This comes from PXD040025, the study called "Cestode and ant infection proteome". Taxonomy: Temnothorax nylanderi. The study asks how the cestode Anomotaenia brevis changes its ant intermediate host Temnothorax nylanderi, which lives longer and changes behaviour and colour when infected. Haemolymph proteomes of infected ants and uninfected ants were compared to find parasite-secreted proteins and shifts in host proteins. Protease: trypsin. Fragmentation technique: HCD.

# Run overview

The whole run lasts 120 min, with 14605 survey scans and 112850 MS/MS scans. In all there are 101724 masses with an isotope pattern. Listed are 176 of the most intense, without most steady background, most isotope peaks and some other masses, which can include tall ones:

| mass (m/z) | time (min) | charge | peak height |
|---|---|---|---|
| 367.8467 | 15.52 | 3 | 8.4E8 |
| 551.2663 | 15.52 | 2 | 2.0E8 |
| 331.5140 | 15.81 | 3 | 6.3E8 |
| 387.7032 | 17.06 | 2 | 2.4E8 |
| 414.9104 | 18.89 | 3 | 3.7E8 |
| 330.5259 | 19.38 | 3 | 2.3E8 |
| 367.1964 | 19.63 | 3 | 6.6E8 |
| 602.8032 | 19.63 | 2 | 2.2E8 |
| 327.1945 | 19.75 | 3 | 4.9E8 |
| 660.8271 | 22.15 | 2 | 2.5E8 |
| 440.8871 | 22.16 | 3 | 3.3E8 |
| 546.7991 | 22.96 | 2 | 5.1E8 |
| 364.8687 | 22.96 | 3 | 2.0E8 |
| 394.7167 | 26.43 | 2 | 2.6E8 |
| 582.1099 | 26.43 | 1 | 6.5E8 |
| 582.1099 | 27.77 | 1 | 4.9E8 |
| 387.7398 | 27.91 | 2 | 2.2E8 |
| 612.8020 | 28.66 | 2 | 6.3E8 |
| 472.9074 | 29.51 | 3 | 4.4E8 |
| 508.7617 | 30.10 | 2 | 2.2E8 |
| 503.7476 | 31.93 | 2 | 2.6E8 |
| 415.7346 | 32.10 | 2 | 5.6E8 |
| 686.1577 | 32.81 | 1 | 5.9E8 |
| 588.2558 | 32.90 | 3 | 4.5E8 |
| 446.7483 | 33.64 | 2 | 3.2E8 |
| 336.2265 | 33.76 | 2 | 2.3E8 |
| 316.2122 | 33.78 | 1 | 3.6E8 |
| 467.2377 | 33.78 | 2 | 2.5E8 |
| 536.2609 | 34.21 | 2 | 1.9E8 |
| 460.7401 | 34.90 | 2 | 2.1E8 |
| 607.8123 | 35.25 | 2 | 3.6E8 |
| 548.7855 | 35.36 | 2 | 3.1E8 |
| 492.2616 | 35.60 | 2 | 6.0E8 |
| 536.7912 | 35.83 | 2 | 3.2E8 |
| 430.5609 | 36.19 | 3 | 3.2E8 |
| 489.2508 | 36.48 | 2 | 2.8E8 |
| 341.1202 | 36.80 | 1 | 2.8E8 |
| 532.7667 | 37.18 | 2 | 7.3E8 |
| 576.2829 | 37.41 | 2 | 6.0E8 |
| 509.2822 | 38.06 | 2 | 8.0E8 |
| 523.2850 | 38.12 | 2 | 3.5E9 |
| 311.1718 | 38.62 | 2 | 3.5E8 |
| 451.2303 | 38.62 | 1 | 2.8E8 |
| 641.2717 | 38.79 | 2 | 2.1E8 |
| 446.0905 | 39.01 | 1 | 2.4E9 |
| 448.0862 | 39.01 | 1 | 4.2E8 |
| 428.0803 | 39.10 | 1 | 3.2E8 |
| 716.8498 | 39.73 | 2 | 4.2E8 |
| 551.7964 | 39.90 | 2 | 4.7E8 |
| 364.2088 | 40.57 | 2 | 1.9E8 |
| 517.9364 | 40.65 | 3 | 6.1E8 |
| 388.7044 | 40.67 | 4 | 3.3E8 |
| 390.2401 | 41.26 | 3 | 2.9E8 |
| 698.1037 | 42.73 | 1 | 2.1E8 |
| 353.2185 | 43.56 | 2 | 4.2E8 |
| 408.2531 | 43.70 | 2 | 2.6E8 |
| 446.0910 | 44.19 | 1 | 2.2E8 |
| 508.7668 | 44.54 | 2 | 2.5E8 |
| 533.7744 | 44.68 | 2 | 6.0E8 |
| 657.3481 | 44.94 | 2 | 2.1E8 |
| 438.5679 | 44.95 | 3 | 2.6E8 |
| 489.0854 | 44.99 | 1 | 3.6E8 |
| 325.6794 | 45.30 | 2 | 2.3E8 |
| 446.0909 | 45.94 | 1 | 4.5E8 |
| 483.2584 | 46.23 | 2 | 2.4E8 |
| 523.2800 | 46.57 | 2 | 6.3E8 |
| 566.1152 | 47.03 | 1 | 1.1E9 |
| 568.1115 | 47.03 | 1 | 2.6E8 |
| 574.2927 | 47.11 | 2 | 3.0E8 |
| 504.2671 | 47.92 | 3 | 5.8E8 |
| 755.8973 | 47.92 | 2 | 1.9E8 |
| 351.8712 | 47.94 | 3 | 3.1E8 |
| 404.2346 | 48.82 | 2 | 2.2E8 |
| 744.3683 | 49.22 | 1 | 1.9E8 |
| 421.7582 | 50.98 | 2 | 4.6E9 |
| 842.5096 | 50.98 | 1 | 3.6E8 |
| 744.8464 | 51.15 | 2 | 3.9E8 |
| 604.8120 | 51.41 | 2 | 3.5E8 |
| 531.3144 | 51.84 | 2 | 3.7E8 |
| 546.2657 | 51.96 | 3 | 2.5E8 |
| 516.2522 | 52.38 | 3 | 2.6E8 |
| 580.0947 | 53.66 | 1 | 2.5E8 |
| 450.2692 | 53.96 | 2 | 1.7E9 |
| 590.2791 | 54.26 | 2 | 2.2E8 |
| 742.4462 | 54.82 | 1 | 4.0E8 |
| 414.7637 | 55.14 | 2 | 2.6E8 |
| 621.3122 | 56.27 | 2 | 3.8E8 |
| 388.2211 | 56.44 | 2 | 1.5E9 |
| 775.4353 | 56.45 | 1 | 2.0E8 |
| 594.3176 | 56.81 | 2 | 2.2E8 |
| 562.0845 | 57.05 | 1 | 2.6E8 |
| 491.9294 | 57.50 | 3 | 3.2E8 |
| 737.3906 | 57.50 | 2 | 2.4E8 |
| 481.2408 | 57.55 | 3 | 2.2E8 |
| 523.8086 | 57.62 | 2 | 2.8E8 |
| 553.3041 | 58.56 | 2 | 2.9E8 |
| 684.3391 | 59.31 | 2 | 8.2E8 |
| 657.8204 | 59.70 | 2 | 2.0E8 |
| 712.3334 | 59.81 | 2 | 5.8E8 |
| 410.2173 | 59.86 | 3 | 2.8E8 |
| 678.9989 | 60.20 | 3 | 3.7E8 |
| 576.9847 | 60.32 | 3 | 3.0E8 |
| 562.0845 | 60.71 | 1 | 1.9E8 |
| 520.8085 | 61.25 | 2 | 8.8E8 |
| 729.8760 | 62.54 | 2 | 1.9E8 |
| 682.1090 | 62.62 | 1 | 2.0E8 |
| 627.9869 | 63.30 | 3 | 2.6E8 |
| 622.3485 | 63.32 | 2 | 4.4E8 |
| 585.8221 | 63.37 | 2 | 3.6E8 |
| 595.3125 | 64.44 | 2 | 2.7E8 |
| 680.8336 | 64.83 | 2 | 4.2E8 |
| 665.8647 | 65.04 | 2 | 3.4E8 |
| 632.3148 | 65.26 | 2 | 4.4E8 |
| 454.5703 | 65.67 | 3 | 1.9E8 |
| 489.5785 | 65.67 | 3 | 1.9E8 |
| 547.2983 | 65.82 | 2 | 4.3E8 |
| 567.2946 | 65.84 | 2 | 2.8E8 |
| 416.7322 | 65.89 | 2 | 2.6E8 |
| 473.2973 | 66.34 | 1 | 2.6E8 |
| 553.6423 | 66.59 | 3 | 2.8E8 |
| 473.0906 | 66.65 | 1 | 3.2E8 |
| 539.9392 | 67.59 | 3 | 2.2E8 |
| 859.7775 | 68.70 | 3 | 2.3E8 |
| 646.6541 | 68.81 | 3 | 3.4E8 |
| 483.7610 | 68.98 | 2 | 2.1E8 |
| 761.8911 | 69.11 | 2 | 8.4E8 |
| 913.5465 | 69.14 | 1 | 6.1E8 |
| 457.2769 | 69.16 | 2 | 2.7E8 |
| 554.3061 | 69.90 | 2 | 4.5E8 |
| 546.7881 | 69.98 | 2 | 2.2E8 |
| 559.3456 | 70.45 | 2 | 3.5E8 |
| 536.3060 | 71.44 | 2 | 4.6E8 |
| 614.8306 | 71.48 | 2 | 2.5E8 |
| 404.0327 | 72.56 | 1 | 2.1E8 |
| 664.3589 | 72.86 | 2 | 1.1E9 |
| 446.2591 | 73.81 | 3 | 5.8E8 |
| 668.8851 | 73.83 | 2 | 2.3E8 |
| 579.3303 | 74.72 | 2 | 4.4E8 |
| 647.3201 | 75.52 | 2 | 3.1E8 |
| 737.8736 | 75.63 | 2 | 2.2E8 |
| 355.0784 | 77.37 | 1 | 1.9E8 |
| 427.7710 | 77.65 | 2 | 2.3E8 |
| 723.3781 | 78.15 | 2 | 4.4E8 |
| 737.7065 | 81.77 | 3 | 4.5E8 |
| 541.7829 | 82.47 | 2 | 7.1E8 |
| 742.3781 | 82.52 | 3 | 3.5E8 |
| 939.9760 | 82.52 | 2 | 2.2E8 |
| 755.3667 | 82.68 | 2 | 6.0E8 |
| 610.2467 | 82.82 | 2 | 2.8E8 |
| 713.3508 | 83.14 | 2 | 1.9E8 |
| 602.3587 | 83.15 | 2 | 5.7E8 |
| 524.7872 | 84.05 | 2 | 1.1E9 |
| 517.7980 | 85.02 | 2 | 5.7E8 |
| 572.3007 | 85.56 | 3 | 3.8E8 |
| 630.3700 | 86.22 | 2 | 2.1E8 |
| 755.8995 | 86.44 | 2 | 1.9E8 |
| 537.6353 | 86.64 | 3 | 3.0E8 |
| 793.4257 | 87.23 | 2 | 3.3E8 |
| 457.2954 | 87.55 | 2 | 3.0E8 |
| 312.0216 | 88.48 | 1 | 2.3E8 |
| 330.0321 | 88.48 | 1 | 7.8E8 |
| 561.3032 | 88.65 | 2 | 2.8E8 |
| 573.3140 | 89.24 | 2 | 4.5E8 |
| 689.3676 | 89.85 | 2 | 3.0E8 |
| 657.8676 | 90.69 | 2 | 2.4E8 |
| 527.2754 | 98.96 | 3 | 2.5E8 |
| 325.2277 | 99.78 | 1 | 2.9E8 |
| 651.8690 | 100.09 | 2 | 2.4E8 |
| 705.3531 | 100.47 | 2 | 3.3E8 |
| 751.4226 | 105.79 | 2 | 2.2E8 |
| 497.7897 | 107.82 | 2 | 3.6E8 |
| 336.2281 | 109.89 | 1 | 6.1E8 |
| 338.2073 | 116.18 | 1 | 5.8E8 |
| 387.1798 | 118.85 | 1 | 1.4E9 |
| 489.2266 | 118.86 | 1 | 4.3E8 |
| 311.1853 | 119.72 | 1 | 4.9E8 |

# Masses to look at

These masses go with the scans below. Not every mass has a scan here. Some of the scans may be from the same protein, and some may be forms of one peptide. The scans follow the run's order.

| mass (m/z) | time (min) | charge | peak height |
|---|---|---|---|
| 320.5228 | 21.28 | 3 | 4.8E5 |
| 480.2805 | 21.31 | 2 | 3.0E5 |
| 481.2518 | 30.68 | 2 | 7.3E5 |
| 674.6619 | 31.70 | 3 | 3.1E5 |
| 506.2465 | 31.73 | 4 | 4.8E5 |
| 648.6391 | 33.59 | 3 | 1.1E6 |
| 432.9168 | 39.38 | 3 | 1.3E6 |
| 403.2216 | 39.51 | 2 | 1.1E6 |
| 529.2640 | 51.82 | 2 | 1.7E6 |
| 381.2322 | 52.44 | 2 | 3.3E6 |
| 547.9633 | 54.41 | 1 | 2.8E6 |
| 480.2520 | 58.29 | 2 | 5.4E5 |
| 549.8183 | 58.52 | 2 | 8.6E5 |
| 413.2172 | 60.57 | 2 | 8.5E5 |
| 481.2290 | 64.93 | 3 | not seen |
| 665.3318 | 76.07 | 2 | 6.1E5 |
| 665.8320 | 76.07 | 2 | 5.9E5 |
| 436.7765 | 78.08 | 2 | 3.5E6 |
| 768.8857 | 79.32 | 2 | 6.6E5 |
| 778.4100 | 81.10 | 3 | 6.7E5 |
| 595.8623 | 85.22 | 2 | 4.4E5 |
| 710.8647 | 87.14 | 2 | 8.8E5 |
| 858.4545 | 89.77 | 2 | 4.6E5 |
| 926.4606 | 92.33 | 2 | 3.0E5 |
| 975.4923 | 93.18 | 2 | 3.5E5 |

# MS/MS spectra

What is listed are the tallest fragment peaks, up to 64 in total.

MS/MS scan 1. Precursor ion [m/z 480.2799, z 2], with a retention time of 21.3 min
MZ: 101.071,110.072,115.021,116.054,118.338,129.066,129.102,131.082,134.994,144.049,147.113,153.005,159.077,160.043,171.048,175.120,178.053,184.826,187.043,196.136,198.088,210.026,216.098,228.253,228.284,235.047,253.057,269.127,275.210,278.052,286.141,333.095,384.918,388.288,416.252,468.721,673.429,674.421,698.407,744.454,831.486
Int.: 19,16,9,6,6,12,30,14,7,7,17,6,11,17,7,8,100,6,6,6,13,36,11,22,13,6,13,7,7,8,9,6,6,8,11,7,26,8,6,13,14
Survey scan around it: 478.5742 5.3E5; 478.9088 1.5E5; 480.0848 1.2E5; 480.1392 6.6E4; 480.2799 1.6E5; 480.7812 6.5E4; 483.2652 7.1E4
Assignments: 147.113 y1, 275.210 y2, 388.288 y3, 673.429 y6, 744.454 y7, 831.486 y8, 416.252 y8++, 129.066 b2, 216.098 b3, 129.102 y1-H2O, 198.088 b3-H2O, 269.127 b4-H2O, 101.071 a2, 286.141 internal GEV
First choice: GASAGEVLKK, probable
Source protein: Phosphate carrier protein, mitochondrial (LOC112453450, A0A6J1PK39, Temnothorax curvispinosus)

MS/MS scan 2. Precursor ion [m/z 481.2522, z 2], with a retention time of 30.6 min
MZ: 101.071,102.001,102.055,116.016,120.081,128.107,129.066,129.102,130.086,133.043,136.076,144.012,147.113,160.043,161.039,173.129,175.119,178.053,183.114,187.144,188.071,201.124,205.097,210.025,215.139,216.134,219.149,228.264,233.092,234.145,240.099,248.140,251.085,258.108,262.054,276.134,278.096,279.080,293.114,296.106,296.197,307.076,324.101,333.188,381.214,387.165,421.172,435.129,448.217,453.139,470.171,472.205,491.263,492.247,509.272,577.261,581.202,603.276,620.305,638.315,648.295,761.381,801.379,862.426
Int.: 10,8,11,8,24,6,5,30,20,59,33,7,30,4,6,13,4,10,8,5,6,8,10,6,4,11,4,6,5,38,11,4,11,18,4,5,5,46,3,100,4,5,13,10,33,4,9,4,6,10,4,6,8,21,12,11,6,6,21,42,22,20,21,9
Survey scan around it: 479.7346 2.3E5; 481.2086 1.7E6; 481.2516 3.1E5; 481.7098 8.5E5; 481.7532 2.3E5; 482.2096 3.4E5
Assignments: 175.119 y1, 333.188 y3, 448.217 y4, 577.261 y5, 648.295 y6, 761.381 y7, 862.426 y8, 201.124 b2, 183.114 b2-H2O, 296.197 b3-H2O, 173.129 a2, 102.055 imm. E
First choice: VTLAEDGTR, probable
Source protein: Phosphate carrier protein, mitochondrial (LOC112453450, A0A6J1PK39, Temnothorax curvispinosus)
Probably mixed in: C[Carbamidomethyl]YEQFSK [z=2] - 147.113 y1, 234.145 y2, 324.101 b2, 381.214 y3, 509.272 y4, 581.202 b4, 638.315 y5, 801.379 y6

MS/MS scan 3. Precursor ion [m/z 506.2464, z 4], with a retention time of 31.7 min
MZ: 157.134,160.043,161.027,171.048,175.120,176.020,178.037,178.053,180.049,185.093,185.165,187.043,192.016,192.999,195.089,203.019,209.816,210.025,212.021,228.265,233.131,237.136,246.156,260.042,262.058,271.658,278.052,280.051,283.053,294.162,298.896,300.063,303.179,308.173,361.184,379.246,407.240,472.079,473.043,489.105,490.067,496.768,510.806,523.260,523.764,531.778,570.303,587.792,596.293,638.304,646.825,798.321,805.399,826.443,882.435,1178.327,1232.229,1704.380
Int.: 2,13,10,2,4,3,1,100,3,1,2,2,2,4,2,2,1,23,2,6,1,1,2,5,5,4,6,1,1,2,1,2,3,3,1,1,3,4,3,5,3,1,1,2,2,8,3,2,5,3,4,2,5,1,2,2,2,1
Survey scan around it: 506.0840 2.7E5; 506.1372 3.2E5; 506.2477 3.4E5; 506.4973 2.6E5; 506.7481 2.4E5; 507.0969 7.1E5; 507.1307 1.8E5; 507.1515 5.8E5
Assignments: 175.120 y1, 246.156 y2, 303.179 y3, 805.399 y7, 531.778 y9++, 596.293 y10++, 646.825 y11++, 308.173 b3, 407.240 b4, 570.303 b5, 523.260 y9-NH3++, 587.792 y10-NH3++, 638.304 y11-NH3++, 379.246 a4, 523.764 y9-NH3++ isotope
First choice: LGHVYC[Carbamidomethyl]TETRPYNQGAR, secure
Source protein: Methylthioribose-1-phosphate isomerase (DBV15_01504, A0A4S2KYV0, Temnothorax longispinosus)

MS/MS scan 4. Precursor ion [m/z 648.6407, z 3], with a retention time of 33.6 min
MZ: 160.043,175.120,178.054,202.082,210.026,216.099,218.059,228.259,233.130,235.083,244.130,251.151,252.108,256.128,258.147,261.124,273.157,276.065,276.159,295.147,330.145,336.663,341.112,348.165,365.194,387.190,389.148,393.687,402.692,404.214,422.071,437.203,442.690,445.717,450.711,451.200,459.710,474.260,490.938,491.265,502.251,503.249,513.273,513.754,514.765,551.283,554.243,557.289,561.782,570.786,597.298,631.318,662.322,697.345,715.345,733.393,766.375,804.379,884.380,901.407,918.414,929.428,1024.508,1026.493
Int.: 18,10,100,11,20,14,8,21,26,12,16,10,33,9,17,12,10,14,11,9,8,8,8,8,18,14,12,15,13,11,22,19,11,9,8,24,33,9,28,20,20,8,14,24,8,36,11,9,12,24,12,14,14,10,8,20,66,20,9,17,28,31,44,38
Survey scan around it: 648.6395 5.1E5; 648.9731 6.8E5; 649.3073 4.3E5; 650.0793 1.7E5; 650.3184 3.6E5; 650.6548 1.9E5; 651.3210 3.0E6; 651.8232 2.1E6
Assignments: 276.159 y2, 404.214 y3, 551.283 y4, 766.375 y6, 929.428 y7, 1026.493 y8, 513.754 y8++, 252.108 b2, 365.194 b3, 502.251 b4, 295.147 b5++, 804.379 b7, 402.692 b7++, 918.414 b8, 459.710 b8++, 258.147 y2-H2O, 387.190 y3-NH3, 662.322 y5-NH3, 235.083 b2-NH3, 348.165 b3-NH3, 336.663 b6-H2O++, 393.687 b7-H2O++, 901.407 b8-NH3, 450.711 b8-H2O++, 451.200 b8-NH3++, 474.260 a4, 216.099 internal TN, 233.130 internal PY-CO, 251.151 internal HL, 261.124 internal PY
First choice: NHLHSTNNPYSQFQEK, secure
Source protein: Sterol carrier protein 2 (DBV15_05935, A0A4S2KJT9, Temnothorax longispinosus)

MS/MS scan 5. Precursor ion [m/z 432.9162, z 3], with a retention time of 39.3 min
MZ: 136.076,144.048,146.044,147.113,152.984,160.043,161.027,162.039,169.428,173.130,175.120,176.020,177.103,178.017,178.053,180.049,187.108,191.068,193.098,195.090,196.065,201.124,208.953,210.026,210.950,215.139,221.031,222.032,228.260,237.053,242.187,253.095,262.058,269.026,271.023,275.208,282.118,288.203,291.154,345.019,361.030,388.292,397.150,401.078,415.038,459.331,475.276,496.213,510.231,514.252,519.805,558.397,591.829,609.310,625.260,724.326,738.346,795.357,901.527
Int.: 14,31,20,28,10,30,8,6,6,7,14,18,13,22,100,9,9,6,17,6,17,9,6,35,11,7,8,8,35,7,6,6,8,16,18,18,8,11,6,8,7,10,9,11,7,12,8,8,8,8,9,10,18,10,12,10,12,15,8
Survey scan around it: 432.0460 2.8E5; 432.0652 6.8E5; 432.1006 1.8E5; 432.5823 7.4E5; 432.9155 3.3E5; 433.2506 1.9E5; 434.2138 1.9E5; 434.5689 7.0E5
Assignments: 147.113 y1, 275.208 y2, 388.292 y3, 459.331 y4, 558.397 y5, 901.527 y8, 519.805 y9++, 591.829 y11++, 201.124 b2, 510.231 b5, 738.346 b7, 173.130 a2
First choice: LSGHDVEVAIKK with an M+1 precursor, secure
Source protein: Annexin (LOC112466900, A0A6J1RDS1, Temnothorax curvispinosus)

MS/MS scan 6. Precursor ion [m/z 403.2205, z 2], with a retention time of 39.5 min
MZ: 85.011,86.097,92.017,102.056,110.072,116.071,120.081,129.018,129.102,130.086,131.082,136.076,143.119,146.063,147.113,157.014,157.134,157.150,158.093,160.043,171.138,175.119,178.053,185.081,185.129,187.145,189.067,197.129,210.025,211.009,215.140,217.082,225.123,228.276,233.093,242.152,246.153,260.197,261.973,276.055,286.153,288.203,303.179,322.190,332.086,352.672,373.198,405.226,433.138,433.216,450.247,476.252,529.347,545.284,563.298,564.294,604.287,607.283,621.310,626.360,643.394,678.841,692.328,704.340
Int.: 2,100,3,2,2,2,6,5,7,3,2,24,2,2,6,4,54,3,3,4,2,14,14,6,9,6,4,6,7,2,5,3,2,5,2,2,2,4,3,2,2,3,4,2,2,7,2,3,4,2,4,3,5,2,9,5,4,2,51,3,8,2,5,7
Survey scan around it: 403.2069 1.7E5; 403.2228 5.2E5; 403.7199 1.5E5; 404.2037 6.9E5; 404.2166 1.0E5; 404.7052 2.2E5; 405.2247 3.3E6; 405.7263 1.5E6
Assignments: 175.119 y1, 246.153 y2, 303.179 y3, 450.247 y4, 564.294 y5, 621.310 y6, 185.129 b2, 242.152 b3, 158.093 y1-NH3, 286.153 y3-NH3, 433.216 y4-NH3, 604.287 y6-NH3, 157.134 a2, 86.097 imm. L/I, 120.081 imm. F
First choice: AIGNFGAR, secure
Source protein: Methylthioribose-1-phosphate isomerase (DBV15_01504, A0A4S2KYV0, Temnothorax longispinosus)

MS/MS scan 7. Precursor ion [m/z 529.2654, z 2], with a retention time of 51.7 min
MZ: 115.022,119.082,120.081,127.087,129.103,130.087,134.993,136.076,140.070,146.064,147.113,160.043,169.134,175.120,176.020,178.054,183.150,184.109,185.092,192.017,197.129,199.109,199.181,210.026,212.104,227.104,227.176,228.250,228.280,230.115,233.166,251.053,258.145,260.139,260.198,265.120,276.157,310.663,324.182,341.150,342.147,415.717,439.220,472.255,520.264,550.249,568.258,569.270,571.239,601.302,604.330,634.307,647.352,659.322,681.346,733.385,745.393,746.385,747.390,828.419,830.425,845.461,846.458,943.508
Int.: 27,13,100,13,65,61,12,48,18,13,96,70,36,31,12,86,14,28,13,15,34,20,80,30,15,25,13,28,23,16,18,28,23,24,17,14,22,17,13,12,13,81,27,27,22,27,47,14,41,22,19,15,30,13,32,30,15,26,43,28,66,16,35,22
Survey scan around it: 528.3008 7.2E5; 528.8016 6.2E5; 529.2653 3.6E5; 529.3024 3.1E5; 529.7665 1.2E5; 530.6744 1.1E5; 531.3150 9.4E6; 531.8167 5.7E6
Assignments: 147.113 y1, 276.157 y2, 439.220 y3, 568.258 y4, 681.346 y5, 828.419 y6, 230.115 b2, 129.103 y1-H2O, 130.087 y1-NH3, 258.145 y2-H2O, 550.249 y4-H2O, 212.104 b2-H2O, 472.255 b4-H2O, 601.302 b5-H2O, 520.264 p-H2O++, 120.081 imm. F, 136.076 imm. Y
First choice: QTFIEYEK, secure
Source protein: Annexin (LOC112466900, A0A6J1RDS1, Temnothorax curvispinosus)

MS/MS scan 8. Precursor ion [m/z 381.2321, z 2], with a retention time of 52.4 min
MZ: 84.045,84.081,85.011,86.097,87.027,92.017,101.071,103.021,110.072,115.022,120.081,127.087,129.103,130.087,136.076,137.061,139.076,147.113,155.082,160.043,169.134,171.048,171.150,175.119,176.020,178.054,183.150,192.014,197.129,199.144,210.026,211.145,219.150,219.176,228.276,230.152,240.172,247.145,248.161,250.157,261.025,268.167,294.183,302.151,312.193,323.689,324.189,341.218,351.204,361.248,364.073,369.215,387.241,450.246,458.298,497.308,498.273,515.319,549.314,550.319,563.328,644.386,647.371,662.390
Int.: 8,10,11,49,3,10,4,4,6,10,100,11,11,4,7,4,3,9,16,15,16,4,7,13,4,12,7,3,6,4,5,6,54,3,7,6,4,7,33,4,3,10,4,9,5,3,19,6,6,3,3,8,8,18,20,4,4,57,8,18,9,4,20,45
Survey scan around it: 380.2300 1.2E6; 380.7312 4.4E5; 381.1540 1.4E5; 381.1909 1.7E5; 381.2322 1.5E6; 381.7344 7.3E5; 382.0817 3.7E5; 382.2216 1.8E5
Assignments: 147.113 y1, 248.161 y2, 361.248 y3, 458.298 y4, 515.319 y5, 662.390 y6, 247.145 b2, 129.103 y1-H2O, 130.087 y1-NH3, 230.152 y2-H2O, 497.308 y5-H2O, 219.150 a2, 127.087 internal GP-CO, 155.082 internal GP, 183.150 internal PL-CO, 211.145 internal PL, 268.167 internal GPL, 294.183 internal PLT-H2O, 302.151 internal FGP, 312.193 internal PLT, 369.215 internal GPLT, 84.081 imm. K-NH3, 86.097 imm. L/I, 120.081 imm. F
First choice: VFGPLTK, secure
Source protein: Sterol carrier protein 2 (DBV15_05935, A0A4S2KJT9, Temnothorax longispinosus)

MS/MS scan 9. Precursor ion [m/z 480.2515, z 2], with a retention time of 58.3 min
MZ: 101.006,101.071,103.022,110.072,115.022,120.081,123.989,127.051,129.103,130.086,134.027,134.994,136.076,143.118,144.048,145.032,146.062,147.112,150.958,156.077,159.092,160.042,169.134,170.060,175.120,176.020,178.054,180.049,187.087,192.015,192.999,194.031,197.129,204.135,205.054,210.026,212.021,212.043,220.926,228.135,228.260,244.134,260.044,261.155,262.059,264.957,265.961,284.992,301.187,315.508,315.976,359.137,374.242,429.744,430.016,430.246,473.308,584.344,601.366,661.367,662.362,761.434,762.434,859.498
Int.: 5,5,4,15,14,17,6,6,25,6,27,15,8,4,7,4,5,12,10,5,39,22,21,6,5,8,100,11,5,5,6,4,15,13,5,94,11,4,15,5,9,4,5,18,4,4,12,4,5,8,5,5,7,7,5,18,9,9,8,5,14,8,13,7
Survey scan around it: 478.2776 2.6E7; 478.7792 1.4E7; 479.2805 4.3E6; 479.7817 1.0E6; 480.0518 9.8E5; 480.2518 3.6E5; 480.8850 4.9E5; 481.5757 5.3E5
Assignments: 147.112 y1, 261.155 y2, 374.242 y3, 473.308 y4, 601.366 y5, 301.187 y5++, 359.137 b3, 129.103 y1-H2O, 130.086 y1-NH3, 584.344 y5-NH3, 101.071 imm. Q, 159.092 imm. W
First choice: DGWQVINK, secure
Source protein: Methylthioribose-1-phosphate isomerase (DBV15_01504, A0A4S2KYV0, Temnothorax longispinosus)

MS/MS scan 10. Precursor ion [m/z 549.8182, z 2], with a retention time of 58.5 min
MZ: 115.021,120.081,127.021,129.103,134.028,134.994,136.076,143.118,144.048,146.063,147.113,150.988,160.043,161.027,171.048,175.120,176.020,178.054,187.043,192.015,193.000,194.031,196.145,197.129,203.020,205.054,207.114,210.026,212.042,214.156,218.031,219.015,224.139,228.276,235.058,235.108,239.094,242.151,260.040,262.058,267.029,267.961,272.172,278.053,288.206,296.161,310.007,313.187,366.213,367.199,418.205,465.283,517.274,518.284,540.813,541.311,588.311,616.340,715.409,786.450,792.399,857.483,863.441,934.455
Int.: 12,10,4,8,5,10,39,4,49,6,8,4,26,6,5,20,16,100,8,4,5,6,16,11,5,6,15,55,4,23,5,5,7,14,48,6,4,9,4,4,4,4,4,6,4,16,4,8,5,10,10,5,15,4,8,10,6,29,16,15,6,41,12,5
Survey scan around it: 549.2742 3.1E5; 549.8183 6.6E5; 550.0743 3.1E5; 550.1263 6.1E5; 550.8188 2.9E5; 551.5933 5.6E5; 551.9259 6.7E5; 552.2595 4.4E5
Assignments: 175.120 y1, 418.205 y4, 517.274 y5, 616.340 y6, 715.409 y7, 786.450 y8, 857.483 y9, 242.151 b2, 313.187 b3, 224.139 b2-H2O, 296.161 b3-NH3, 366.213 b4-H2O, 367.199 b4-NH3, 465.283 b5-H2O, 214.156 a2, 540.813 p-H2O++, 541.311 p-NH3++
First choice: QLAAVVVGADR, secure
Source protein: Methylthioribose-1-phosphate isomerase (DBV15_01504, A0A4S2KYV0, Temnothorax longispinosus)

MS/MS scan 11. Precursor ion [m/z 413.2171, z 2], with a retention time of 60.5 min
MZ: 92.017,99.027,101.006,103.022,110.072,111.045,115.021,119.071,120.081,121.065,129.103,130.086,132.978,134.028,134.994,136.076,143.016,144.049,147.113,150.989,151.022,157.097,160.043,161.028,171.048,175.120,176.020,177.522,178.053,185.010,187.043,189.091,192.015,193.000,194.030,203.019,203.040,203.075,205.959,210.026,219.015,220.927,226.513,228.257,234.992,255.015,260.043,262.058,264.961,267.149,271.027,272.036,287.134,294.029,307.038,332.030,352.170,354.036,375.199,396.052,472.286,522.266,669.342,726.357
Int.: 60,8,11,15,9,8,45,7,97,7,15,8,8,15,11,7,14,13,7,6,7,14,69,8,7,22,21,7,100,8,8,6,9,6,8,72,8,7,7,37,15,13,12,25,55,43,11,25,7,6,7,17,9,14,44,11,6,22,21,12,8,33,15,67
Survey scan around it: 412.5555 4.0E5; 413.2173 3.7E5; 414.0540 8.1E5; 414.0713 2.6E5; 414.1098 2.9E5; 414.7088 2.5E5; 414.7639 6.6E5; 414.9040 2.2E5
Assignments: 175.120 y1, 375.199 y3, 669.342 y5, 726.357 y6, 157.097 b2, 522.266 b5, 287.134 y2-NH3, 129.103 a2, 120.081 imm. F
First choice: VGFFAER, secure
Source protein: Annexin (LOC112466900, A0A6J1RDS1, Temnothorax curvispinosus)

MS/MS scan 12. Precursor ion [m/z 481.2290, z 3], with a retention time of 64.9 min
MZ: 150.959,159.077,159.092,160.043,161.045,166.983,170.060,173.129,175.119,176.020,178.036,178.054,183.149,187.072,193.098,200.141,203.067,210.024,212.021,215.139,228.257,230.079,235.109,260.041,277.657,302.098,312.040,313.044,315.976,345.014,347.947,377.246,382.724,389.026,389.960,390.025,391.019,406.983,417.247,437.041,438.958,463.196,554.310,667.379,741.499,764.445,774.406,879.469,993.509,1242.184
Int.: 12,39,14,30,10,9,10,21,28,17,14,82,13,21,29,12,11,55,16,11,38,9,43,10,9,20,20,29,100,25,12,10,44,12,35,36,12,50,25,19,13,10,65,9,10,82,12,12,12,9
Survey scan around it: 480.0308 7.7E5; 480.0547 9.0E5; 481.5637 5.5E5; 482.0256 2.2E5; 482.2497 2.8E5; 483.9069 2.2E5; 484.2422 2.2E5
Assignments: 175.119 y1, 417.247 y3, 554.310 y4, 277.657 y4++, 764.445 y6, 382.724 y6++, 879.469 y7, 993.509 y8, 187.072 b2, 302.098 b3, 159.077 a2
First choice: ADDFNDPIHLER, secure
Source protein: Uncharacterized protein LOC112467061 (LOC112467061, A0A6J1RAN4, Temnothorax curvispinosus)

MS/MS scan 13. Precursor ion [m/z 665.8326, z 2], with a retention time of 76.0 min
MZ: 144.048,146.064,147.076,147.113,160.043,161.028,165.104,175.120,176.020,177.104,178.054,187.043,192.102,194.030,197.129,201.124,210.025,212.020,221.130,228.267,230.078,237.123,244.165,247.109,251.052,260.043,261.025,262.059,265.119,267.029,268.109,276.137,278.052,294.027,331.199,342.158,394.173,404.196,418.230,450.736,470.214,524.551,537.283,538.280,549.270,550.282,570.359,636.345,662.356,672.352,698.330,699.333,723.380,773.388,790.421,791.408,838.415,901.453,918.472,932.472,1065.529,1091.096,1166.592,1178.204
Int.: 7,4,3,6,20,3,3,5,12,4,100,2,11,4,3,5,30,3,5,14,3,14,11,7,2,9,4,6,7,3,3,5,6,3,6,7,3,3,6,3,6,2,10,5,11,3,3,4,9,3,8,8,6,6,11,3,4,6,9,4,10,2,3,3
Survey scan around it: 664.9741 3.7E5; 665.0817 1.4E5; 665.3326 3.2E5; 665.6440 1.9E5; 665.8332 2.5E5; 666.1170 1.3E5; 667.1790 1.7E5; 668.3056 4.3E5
Assignments: 147.113 y1, 244.165 y2, 331.199 y3, 418.230 y4, 549.270 y5, 662.356 y6, 790.421 y7, 918.472 y8, 1065.529 y9, 1166.592 y10, 265.119 b2, 773.388 y7-NH3, 901.453 y8-NH3, 450.736 y8-H2O++, 247.109 b2-H2O, 394.173 b3-H2O, 237.123 a2, 404.196 internal FQQ
First choice: YTFQQIMSSPK with an M+1 precursor, secure
Source protein: Sterol carrier protein 2 (DBV15_05935, A0A4S2KJT9, Temnothorax longispinosus)

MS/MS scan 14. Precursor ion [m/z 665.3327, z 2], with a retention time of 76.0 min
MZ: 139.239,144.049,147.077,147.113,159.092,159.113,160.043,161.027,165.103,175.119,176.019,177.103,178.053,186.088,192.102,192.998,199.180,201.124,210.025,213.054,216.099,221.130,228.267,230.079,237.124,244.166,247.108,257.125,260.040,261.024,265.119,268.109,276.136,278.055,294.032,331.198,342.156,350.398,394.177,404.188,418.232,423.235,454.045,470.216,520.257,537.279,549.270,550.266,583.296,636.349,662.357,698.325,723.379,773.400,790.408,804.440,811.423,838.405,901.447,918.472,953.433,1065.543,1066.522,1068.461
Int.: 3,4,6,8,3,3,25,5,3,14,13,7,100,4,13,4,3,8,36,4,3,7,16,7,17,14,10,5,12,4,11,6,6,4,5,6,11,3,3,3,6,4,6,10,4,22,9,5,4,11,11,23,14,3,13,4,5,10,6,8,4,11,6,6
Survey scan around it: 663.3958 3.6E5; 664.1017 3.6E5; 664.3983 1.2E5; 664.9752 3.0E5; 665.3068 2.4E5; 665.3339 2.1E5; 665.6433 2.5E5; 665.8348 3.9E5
Assignments: 147.113 y1, 244.166 y2, 331.198 y3, 418.232 y4, 549.270 y5, 662.357 y6, 790.408 y7, 918.472 y8, 1065.543 y9, 265.119 b2, 901.447 y8-NH3, 247.108 b2-H2O, 394.177 b3-H2O, 237.124 a2
First choice: YTFQQIMSSPK, secure
Source protein: Sterol carrier protein 2 (DBV15_05935, A0A4S2KJT9, Temnothorax longispinosus)

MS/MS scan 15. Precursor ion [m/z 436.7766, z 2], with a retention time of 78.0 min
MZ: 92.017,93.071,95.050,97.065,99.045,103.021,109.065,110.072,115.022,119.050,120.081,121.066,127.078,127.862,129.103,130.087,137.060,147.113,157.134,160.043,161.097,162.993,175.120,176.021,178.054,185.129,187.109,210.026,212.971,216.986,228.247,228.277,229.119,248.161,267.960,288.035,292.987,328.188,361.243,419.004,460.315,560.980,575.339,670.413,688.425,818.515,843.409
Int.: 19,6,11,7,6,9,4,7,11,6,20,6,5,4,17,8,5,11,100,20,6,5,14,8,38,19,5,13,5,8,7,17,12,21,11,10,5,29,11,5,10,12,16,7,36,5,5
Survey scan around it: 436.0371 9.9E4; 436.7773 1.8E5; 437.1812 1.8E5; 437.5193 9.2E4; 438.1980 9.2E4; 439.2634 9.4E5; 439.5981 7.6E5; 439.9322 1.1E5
Assignments: 147.113 y1, 248.161 y2, 361.243 y3, 460.315 y4, 575.339 y5, 688.425 y6, 185.129 b2, 129.103 y1-H2O, 130.087 y1-NH3, 670.413 y6-H2O, 157.134 a2, 328.188 internal IDV
First choice: AIIDVLTK, secure
Source protein: Annexin (LOC112466900, A0A6J1RDS1, Temnothorax curvispinosus)

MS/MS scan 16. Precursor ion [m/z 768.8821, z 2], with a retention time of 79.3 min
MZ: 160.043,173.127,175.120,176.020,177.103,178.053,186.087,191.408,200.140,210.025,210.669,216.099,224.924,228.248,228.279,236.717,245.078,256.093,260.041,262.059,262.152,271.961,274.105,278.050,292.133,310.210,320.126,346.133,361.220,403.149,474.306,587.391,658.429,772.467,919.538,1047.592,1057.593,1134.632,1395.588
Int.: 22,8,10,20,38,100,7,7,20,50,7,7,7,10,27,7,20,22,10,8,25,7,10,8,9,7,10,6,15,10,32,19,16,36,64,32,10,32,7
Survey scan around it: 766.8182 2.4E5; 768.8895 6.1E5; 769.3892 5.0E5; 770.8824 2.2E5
Assignments: 175.120 y1, 262.152 y2, 361.220 y3, 474.306 y4, 587.391 y5, 658.429 y6, 772.467 y7, 919.538 y8, 1047.592 y9, 1134.632 y10, 274.105 b3, 403.149 b4, 256.093 b3-H2O, 186.087 internal NA, 216.099 internal SQ, 245.078 internal DE
First choice: GTDESQFNAILVSR, probable
Source protein: Annexin (LOC112466900, A0A6J1RDS1, Temnothorax curvispinosus)

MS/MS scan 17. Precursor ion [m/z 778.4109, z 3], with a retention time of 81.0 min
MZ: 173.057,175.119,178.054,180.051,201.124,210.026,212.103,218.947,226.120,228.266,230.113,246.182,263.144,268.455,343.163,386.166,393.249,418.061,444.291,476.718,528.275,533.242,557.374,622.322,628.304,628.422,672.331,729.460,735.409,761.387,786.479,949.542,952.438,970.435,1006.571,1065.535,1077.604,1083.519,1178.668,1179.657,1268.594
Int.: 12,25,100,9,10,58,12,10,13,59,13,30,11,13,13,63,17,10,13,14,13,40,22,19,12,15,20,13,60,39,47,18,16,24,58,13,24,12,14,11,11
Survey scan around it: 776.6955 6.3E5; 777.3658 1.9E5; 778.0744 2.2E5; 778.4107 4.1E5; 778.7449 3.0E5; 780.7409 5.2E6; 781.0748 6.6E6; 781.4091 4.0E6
Assignments: 175.119 y1, 444.291 y4, 557.374 y5, 729.460 y7, 786.479 y8, 949.542 y9, 1006.571 y10, 1077.604 y11, 970.435 b9, 1083.519 b10, 628.304 b12++, 952.438 b9-H2O, 476.718 b9-H2O++, 212.103 internal TAG-H2O, 230.113 internal TAG
First choice: VLTHC[Carbamidomethyl]NTGSLATAGYGTALGVIR with an M+1 precursor, secure
Source protein: Methylthioribose-1-phosphate isomerase (DBV15_01504, A0A4S2KYV0, Temnothorax longispinosus)

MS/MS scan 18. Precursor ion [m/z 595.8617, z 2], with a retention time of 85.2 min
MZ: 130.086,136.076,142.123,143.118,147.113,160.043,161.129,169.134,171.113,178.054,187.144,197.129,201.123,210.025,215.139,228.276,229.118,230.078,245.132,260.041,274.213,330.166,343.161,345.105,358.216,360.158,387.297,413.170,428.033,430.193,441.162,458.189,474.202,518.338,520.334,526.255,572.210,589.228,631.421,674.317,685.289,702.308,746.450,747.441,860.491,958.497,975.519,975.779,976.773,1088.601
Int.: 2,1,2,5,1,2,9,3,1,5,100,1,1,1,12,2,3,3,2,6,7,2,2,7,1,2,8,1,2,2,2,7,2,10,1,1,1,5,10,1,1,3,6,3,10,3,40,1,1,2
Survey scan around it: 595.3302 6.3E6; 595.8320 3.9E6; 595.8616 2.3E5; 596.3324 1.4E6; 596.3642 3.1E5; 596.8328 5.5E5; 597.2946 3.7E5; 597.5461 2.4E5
Assignments: 147.113 y1, 171.113 b2, 860.491 b8, 130.086 y1-NH3, 201.123 y2-NH3, 143.118 a2, 136.076 imm. Y
First choice: IGTYQIAILAK, probable
Source protein: Methylthioribose-1-phosphate isomerase (DBV15_01504, A0A4S2KYV0, Temnothorax longispinosus)

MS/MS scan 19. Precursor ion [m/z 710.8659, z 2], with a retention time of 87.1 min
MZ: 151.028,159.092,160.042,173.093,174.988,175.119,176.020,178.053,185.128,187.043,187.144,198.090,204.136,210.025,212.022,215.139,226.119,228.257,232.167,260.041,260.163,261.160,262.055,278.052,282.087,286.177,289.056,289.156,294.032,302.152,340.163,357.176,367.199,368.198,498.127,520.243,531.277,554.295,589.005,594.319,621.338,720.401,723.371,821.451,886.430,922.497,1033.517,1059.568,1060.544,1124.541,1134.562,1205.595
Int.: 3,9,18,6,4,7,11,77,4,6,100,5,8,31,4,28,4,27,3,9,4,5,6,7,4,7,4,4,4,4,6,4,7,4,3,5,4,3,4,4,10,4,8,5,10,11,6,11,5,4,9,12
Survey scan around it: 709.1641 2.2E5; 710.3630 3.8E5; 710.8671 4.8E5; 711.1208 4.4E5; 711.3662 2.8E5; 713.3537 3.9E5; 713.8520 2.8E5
Assignments: 204.136 y2, 367.199 y3, 594.319 y5, 723.371 y6, 886.430 y7, 1033.517 y8, 1134.562 y9, 1205.595 y10, 215.139 b2, 286.177 b3, 187.144 a2, 357.176 internal ENL, 520.243 internal YENL
First choice: TIATFYENLYGK with an M+1 precursor, secure
Source protein: Annexin (LOC112466900, A0A6J1RDS1, Temnothorax curvispinosus)

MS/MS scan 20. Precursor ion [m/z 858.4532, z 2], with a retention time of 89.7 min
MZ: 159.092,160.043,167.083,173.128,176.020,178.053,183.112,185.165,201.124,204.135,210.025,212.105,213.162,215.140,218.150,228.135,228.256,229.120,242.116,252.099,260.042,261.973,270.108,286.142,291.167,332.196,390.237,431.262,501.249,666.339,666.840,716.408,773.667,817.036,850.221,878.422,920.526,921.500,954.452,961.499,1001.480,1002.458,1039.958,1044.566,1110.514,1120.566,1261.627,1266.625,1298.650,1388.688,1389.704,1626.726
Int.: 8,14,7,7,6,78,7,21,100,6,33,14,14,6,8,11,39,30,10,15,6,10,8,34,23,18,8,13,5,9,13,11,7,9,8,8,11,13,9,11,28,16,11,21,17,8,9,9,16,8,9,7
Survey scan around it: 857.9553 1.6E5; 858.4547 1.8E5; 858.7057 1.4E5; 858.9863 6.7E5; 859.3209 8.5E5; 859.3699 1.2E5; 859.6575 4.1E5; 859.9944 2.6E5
Assignments: 218.150 y2, 332.196 y3, 431.262 y4, 716.408 y6, 1120.566 y10, 666.339 y13++, 1388.688 y14, 213.162 b2, 201.124 y2-NH3, 1266.625 b13-H2O, 185.165 a2, 212.105 internal GPG, 159.092 imm. W, 666.840 y13++ isotope
First choice: VINGPGGAEGFWVVNAK with an M+1 precursor, secure
Source protein: Sterol carrier protein 2 (DBV15_05935, A0A4S2KJT9, Temnothorax longispinosus)

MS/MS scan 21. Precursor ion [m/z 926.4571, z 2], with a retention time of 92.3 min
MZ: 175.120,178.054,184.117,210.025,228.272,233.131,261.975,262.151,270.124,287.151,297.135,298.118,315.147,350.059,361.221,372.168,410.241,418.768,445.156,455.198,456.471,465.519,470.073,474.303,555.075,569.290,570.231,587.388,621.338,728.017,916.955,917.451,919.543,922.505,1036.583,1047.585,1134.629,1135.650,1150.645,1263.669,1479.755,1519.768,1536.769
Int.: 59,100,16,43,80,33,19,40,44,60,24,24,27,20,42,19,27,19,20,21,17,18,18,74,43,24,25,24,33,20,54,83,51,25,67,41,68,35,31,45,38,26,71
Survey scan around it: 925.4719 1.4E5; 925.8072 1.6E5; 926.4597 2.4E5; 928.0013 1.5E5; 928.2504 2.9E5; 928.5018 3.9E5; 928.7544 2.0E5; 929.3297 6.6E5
Assignments: 175.120 y1, 262.151 y2, 361.221 y3, 474.303 y4, 587.388 y5, 919.543 y8, 1047.585 y9, 1134.629 y10, 1263.669 y11, 1479.755 y13, 1536.769 y14, 315.147 b2, 372.168 b3, 297.135 b2-H2O, 298.118 b2-NH3, 455.198 b4-H2O, 570.231 b5-H2O, 287.151 a2, 916.955 p-H2O++, 917.451 p-NH3++
First choice: QWGTDESQFNAILVSR with an M+1 precursor, secure
Source protein: Annexin (LOC112466900, A0A6J1RDS1, Temnothorax curvispinosus)

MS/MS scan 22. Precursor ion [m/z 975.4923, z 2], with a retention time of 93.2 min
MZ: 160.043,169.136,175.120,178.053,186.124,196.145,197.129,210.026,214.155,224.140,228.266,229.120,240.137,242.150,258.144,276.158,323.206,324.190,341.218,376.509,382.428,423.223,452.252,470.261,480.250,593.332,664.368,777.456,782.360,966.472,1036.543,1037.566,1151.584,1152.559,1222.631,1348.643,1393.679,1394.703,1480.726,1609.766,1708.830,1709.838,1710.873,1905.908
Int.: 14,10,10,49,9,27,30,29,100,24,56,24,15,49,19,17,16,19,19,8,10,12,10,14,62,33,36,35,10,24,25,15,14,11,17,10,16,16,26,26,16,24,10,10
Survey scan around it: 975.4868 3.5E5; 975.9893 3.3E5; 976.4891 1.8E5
Assignments: 276.158 y2, 423.223 y3, 480.250 y4, 593.332 y5, 664.368 y6, 777.456 y7, 1036.543 y9, 1151.584 y10, 1222.631 y11, 1393.679 y13, 1480.726 y14, 1609.766 y15, 1708.830 y16, 242.150 b2, 341.218 b3, 470.261 b4, 258.144 y2-H2O, 224.140 b2-H2O, 323.206 b3-H2O, 324.190 b3-NH3, 452.252 b4-H2O, 782.360 b8-NH3, 214.155 a2, 966.472 p-H2O++, 229.120 internal VE, 1709.838 y16 isotope
First choice: QIVESGNADC[Carbamidomethyl]VLALGFEK, probable
Source protein: Sterol carrier protein 2 (DBV15_05935, A0A4S2KJT9, Temnothorax longispinosus)

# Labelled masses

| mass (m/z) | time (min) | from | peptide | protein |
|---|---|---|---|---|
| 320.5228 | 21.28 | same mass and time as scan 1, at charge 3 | GASAGEVLKK | Phosphate carrier protein, mitochondrial (A0A6J1PK39) |
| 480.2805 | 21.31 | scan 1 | GASAGEVLKK | Phosphate carrier protein, mitochondrial (A0A6J1PK39) |
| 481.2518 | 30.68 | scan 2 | VTLAEDGTR | Phosphate carrier protein, mitochondrial (A0A6J1PK39) |
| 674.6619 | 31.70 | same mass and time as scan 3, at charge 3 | LGHVYC[Carbamidomethyl]TETRPYNQGAR | Methylthioribose-1-phosphate isomerase (A0A4S2KYV0) |
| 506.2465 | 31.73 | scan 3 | LGHVYC[Carbamidomethyl]TETRPYNQGAR | Methylthioribose-1-phosphate isomerase (A0A4S2KYV0) |
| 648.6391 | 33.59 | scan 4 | NHLHSTNNPYSQFQEK | Sterol carrier protein 2 (A0A4S2KJT9) |
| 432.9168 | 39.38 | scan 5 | LSGHDVEVAIKK with an M+1 precursor | Annexin (A0A6J1RDS1) |
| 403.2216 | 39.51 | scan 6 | AIGNFGAR | Methylthioribose-1-phosphate isomerase (A0A4S2KYV0) |
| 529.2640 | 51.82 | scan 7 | QTFIEYEK | Annexin (A0A6J1RDS1) |
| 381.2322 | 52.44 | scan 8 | VFGPLTK | Sterol carrier protein 2 (A0A4S2KJT9) |
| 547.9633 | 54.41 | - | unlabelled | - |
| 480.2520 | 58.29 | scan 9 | DGWQVINK | Methylthioribose-1-phosphate isomerase (A0A4S2KYV0) |
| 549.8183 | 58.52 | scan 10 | QLAAVVVGADR | Methylthioribose-1-phosphate isomerase (A0A4S2KYV0) |
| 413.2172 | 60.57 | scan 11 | VGFFAER | Annexin (A0A6J1RDS1) |
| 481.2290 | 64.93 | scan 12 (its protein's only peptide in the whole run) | ADDFNDPIHLER | Uncharacterized protein LOC112467061 (A0A6J1RAN4) (rests on one peptide) |
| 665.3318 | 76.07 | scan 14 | YTFQQIMSSPK | Sterol carrier protein 2 (A0A4S2KJT9) |
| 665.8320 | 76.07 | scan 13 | YTFQQIMSSPK with an M+1 precursor | Sterol carrier protein 2 (A0A4S2KJT9) |
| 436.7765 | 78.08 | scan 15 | AIIDVLTK | Annexin (A0A6J1RDS1) |
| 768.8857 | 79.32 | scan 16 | GTDESQFNAILVSR | Annexin (A0A6J1RDS1) |
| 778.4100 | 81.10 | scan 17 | VLTHC[Carbamidomethyl]NTGSLATAGYGTALGVIR with an M+1 precursor | Methylthioribose-1-phosphate isomerase (A0A4S2KYV0) |
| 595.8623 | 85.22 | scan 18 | IGTYQIAILAK | Methylthioribose-1-phosphate isomerase (A0A4S2KYV0) |
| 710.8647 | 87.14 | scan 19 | TIATFYENLYGK with an M+1 precursor | Annexin (A0A6J1RDS1) |
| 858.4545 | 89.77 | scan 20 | VINGPGGAEGFWVVNAK with an M+1 precursor | Sterol carrier protein 2 (A0A4S2KJT9) |
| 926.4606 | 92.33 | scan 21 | QWGTDESQFNAILVSR with an M+1 precursor | Annexin (A0A6J1RDS1) |
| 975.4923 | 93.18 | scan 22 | QIVESGNADC[Carbamidomethyl]VLALGFEK | Sterol carrier protein 2 (A0A4S2KJT9) |

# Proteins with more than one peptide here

- Scans 1 and 2: 2 peptides of Phosphate carrier protein, mitochondrial (LOC112453450, A0A6J1PK39, Temnothorax curvispinosus). These scans cover residues 102-110 and 289-298 of its 354 residues.
- Scans 3, 6, 9, 10, 17 and 18: 6 peptides of Methylthioribose-1-phosphate isomerase (DBV15_01504, A0A4S2KYV0, Temnothorax longispinosus). These scans cover residues 44-51, 152-159, 173-195, 203-219, 248-258 and 269-279 of its 909 residues.
- Scans 4, 8, 13, 14, 20 and 22: 5 peptides of Sterol carrier protein 2 (DBV15_05935, A0A4S2KJT9, Temnothorax longispinosus). These scans cover residues 109-126, 191-224 and 461-477 of its 551 residues.
- Scans 5, 7, 11, 15, 16, 19 and 21: 7 peptides of Annexin (LOC112466900, A0A6J1RDS1, Temnothorax curvispinosus). These scans cover residues 38-45, 125-136, 187-202, 209-228 and 249-255 of its 319 residues.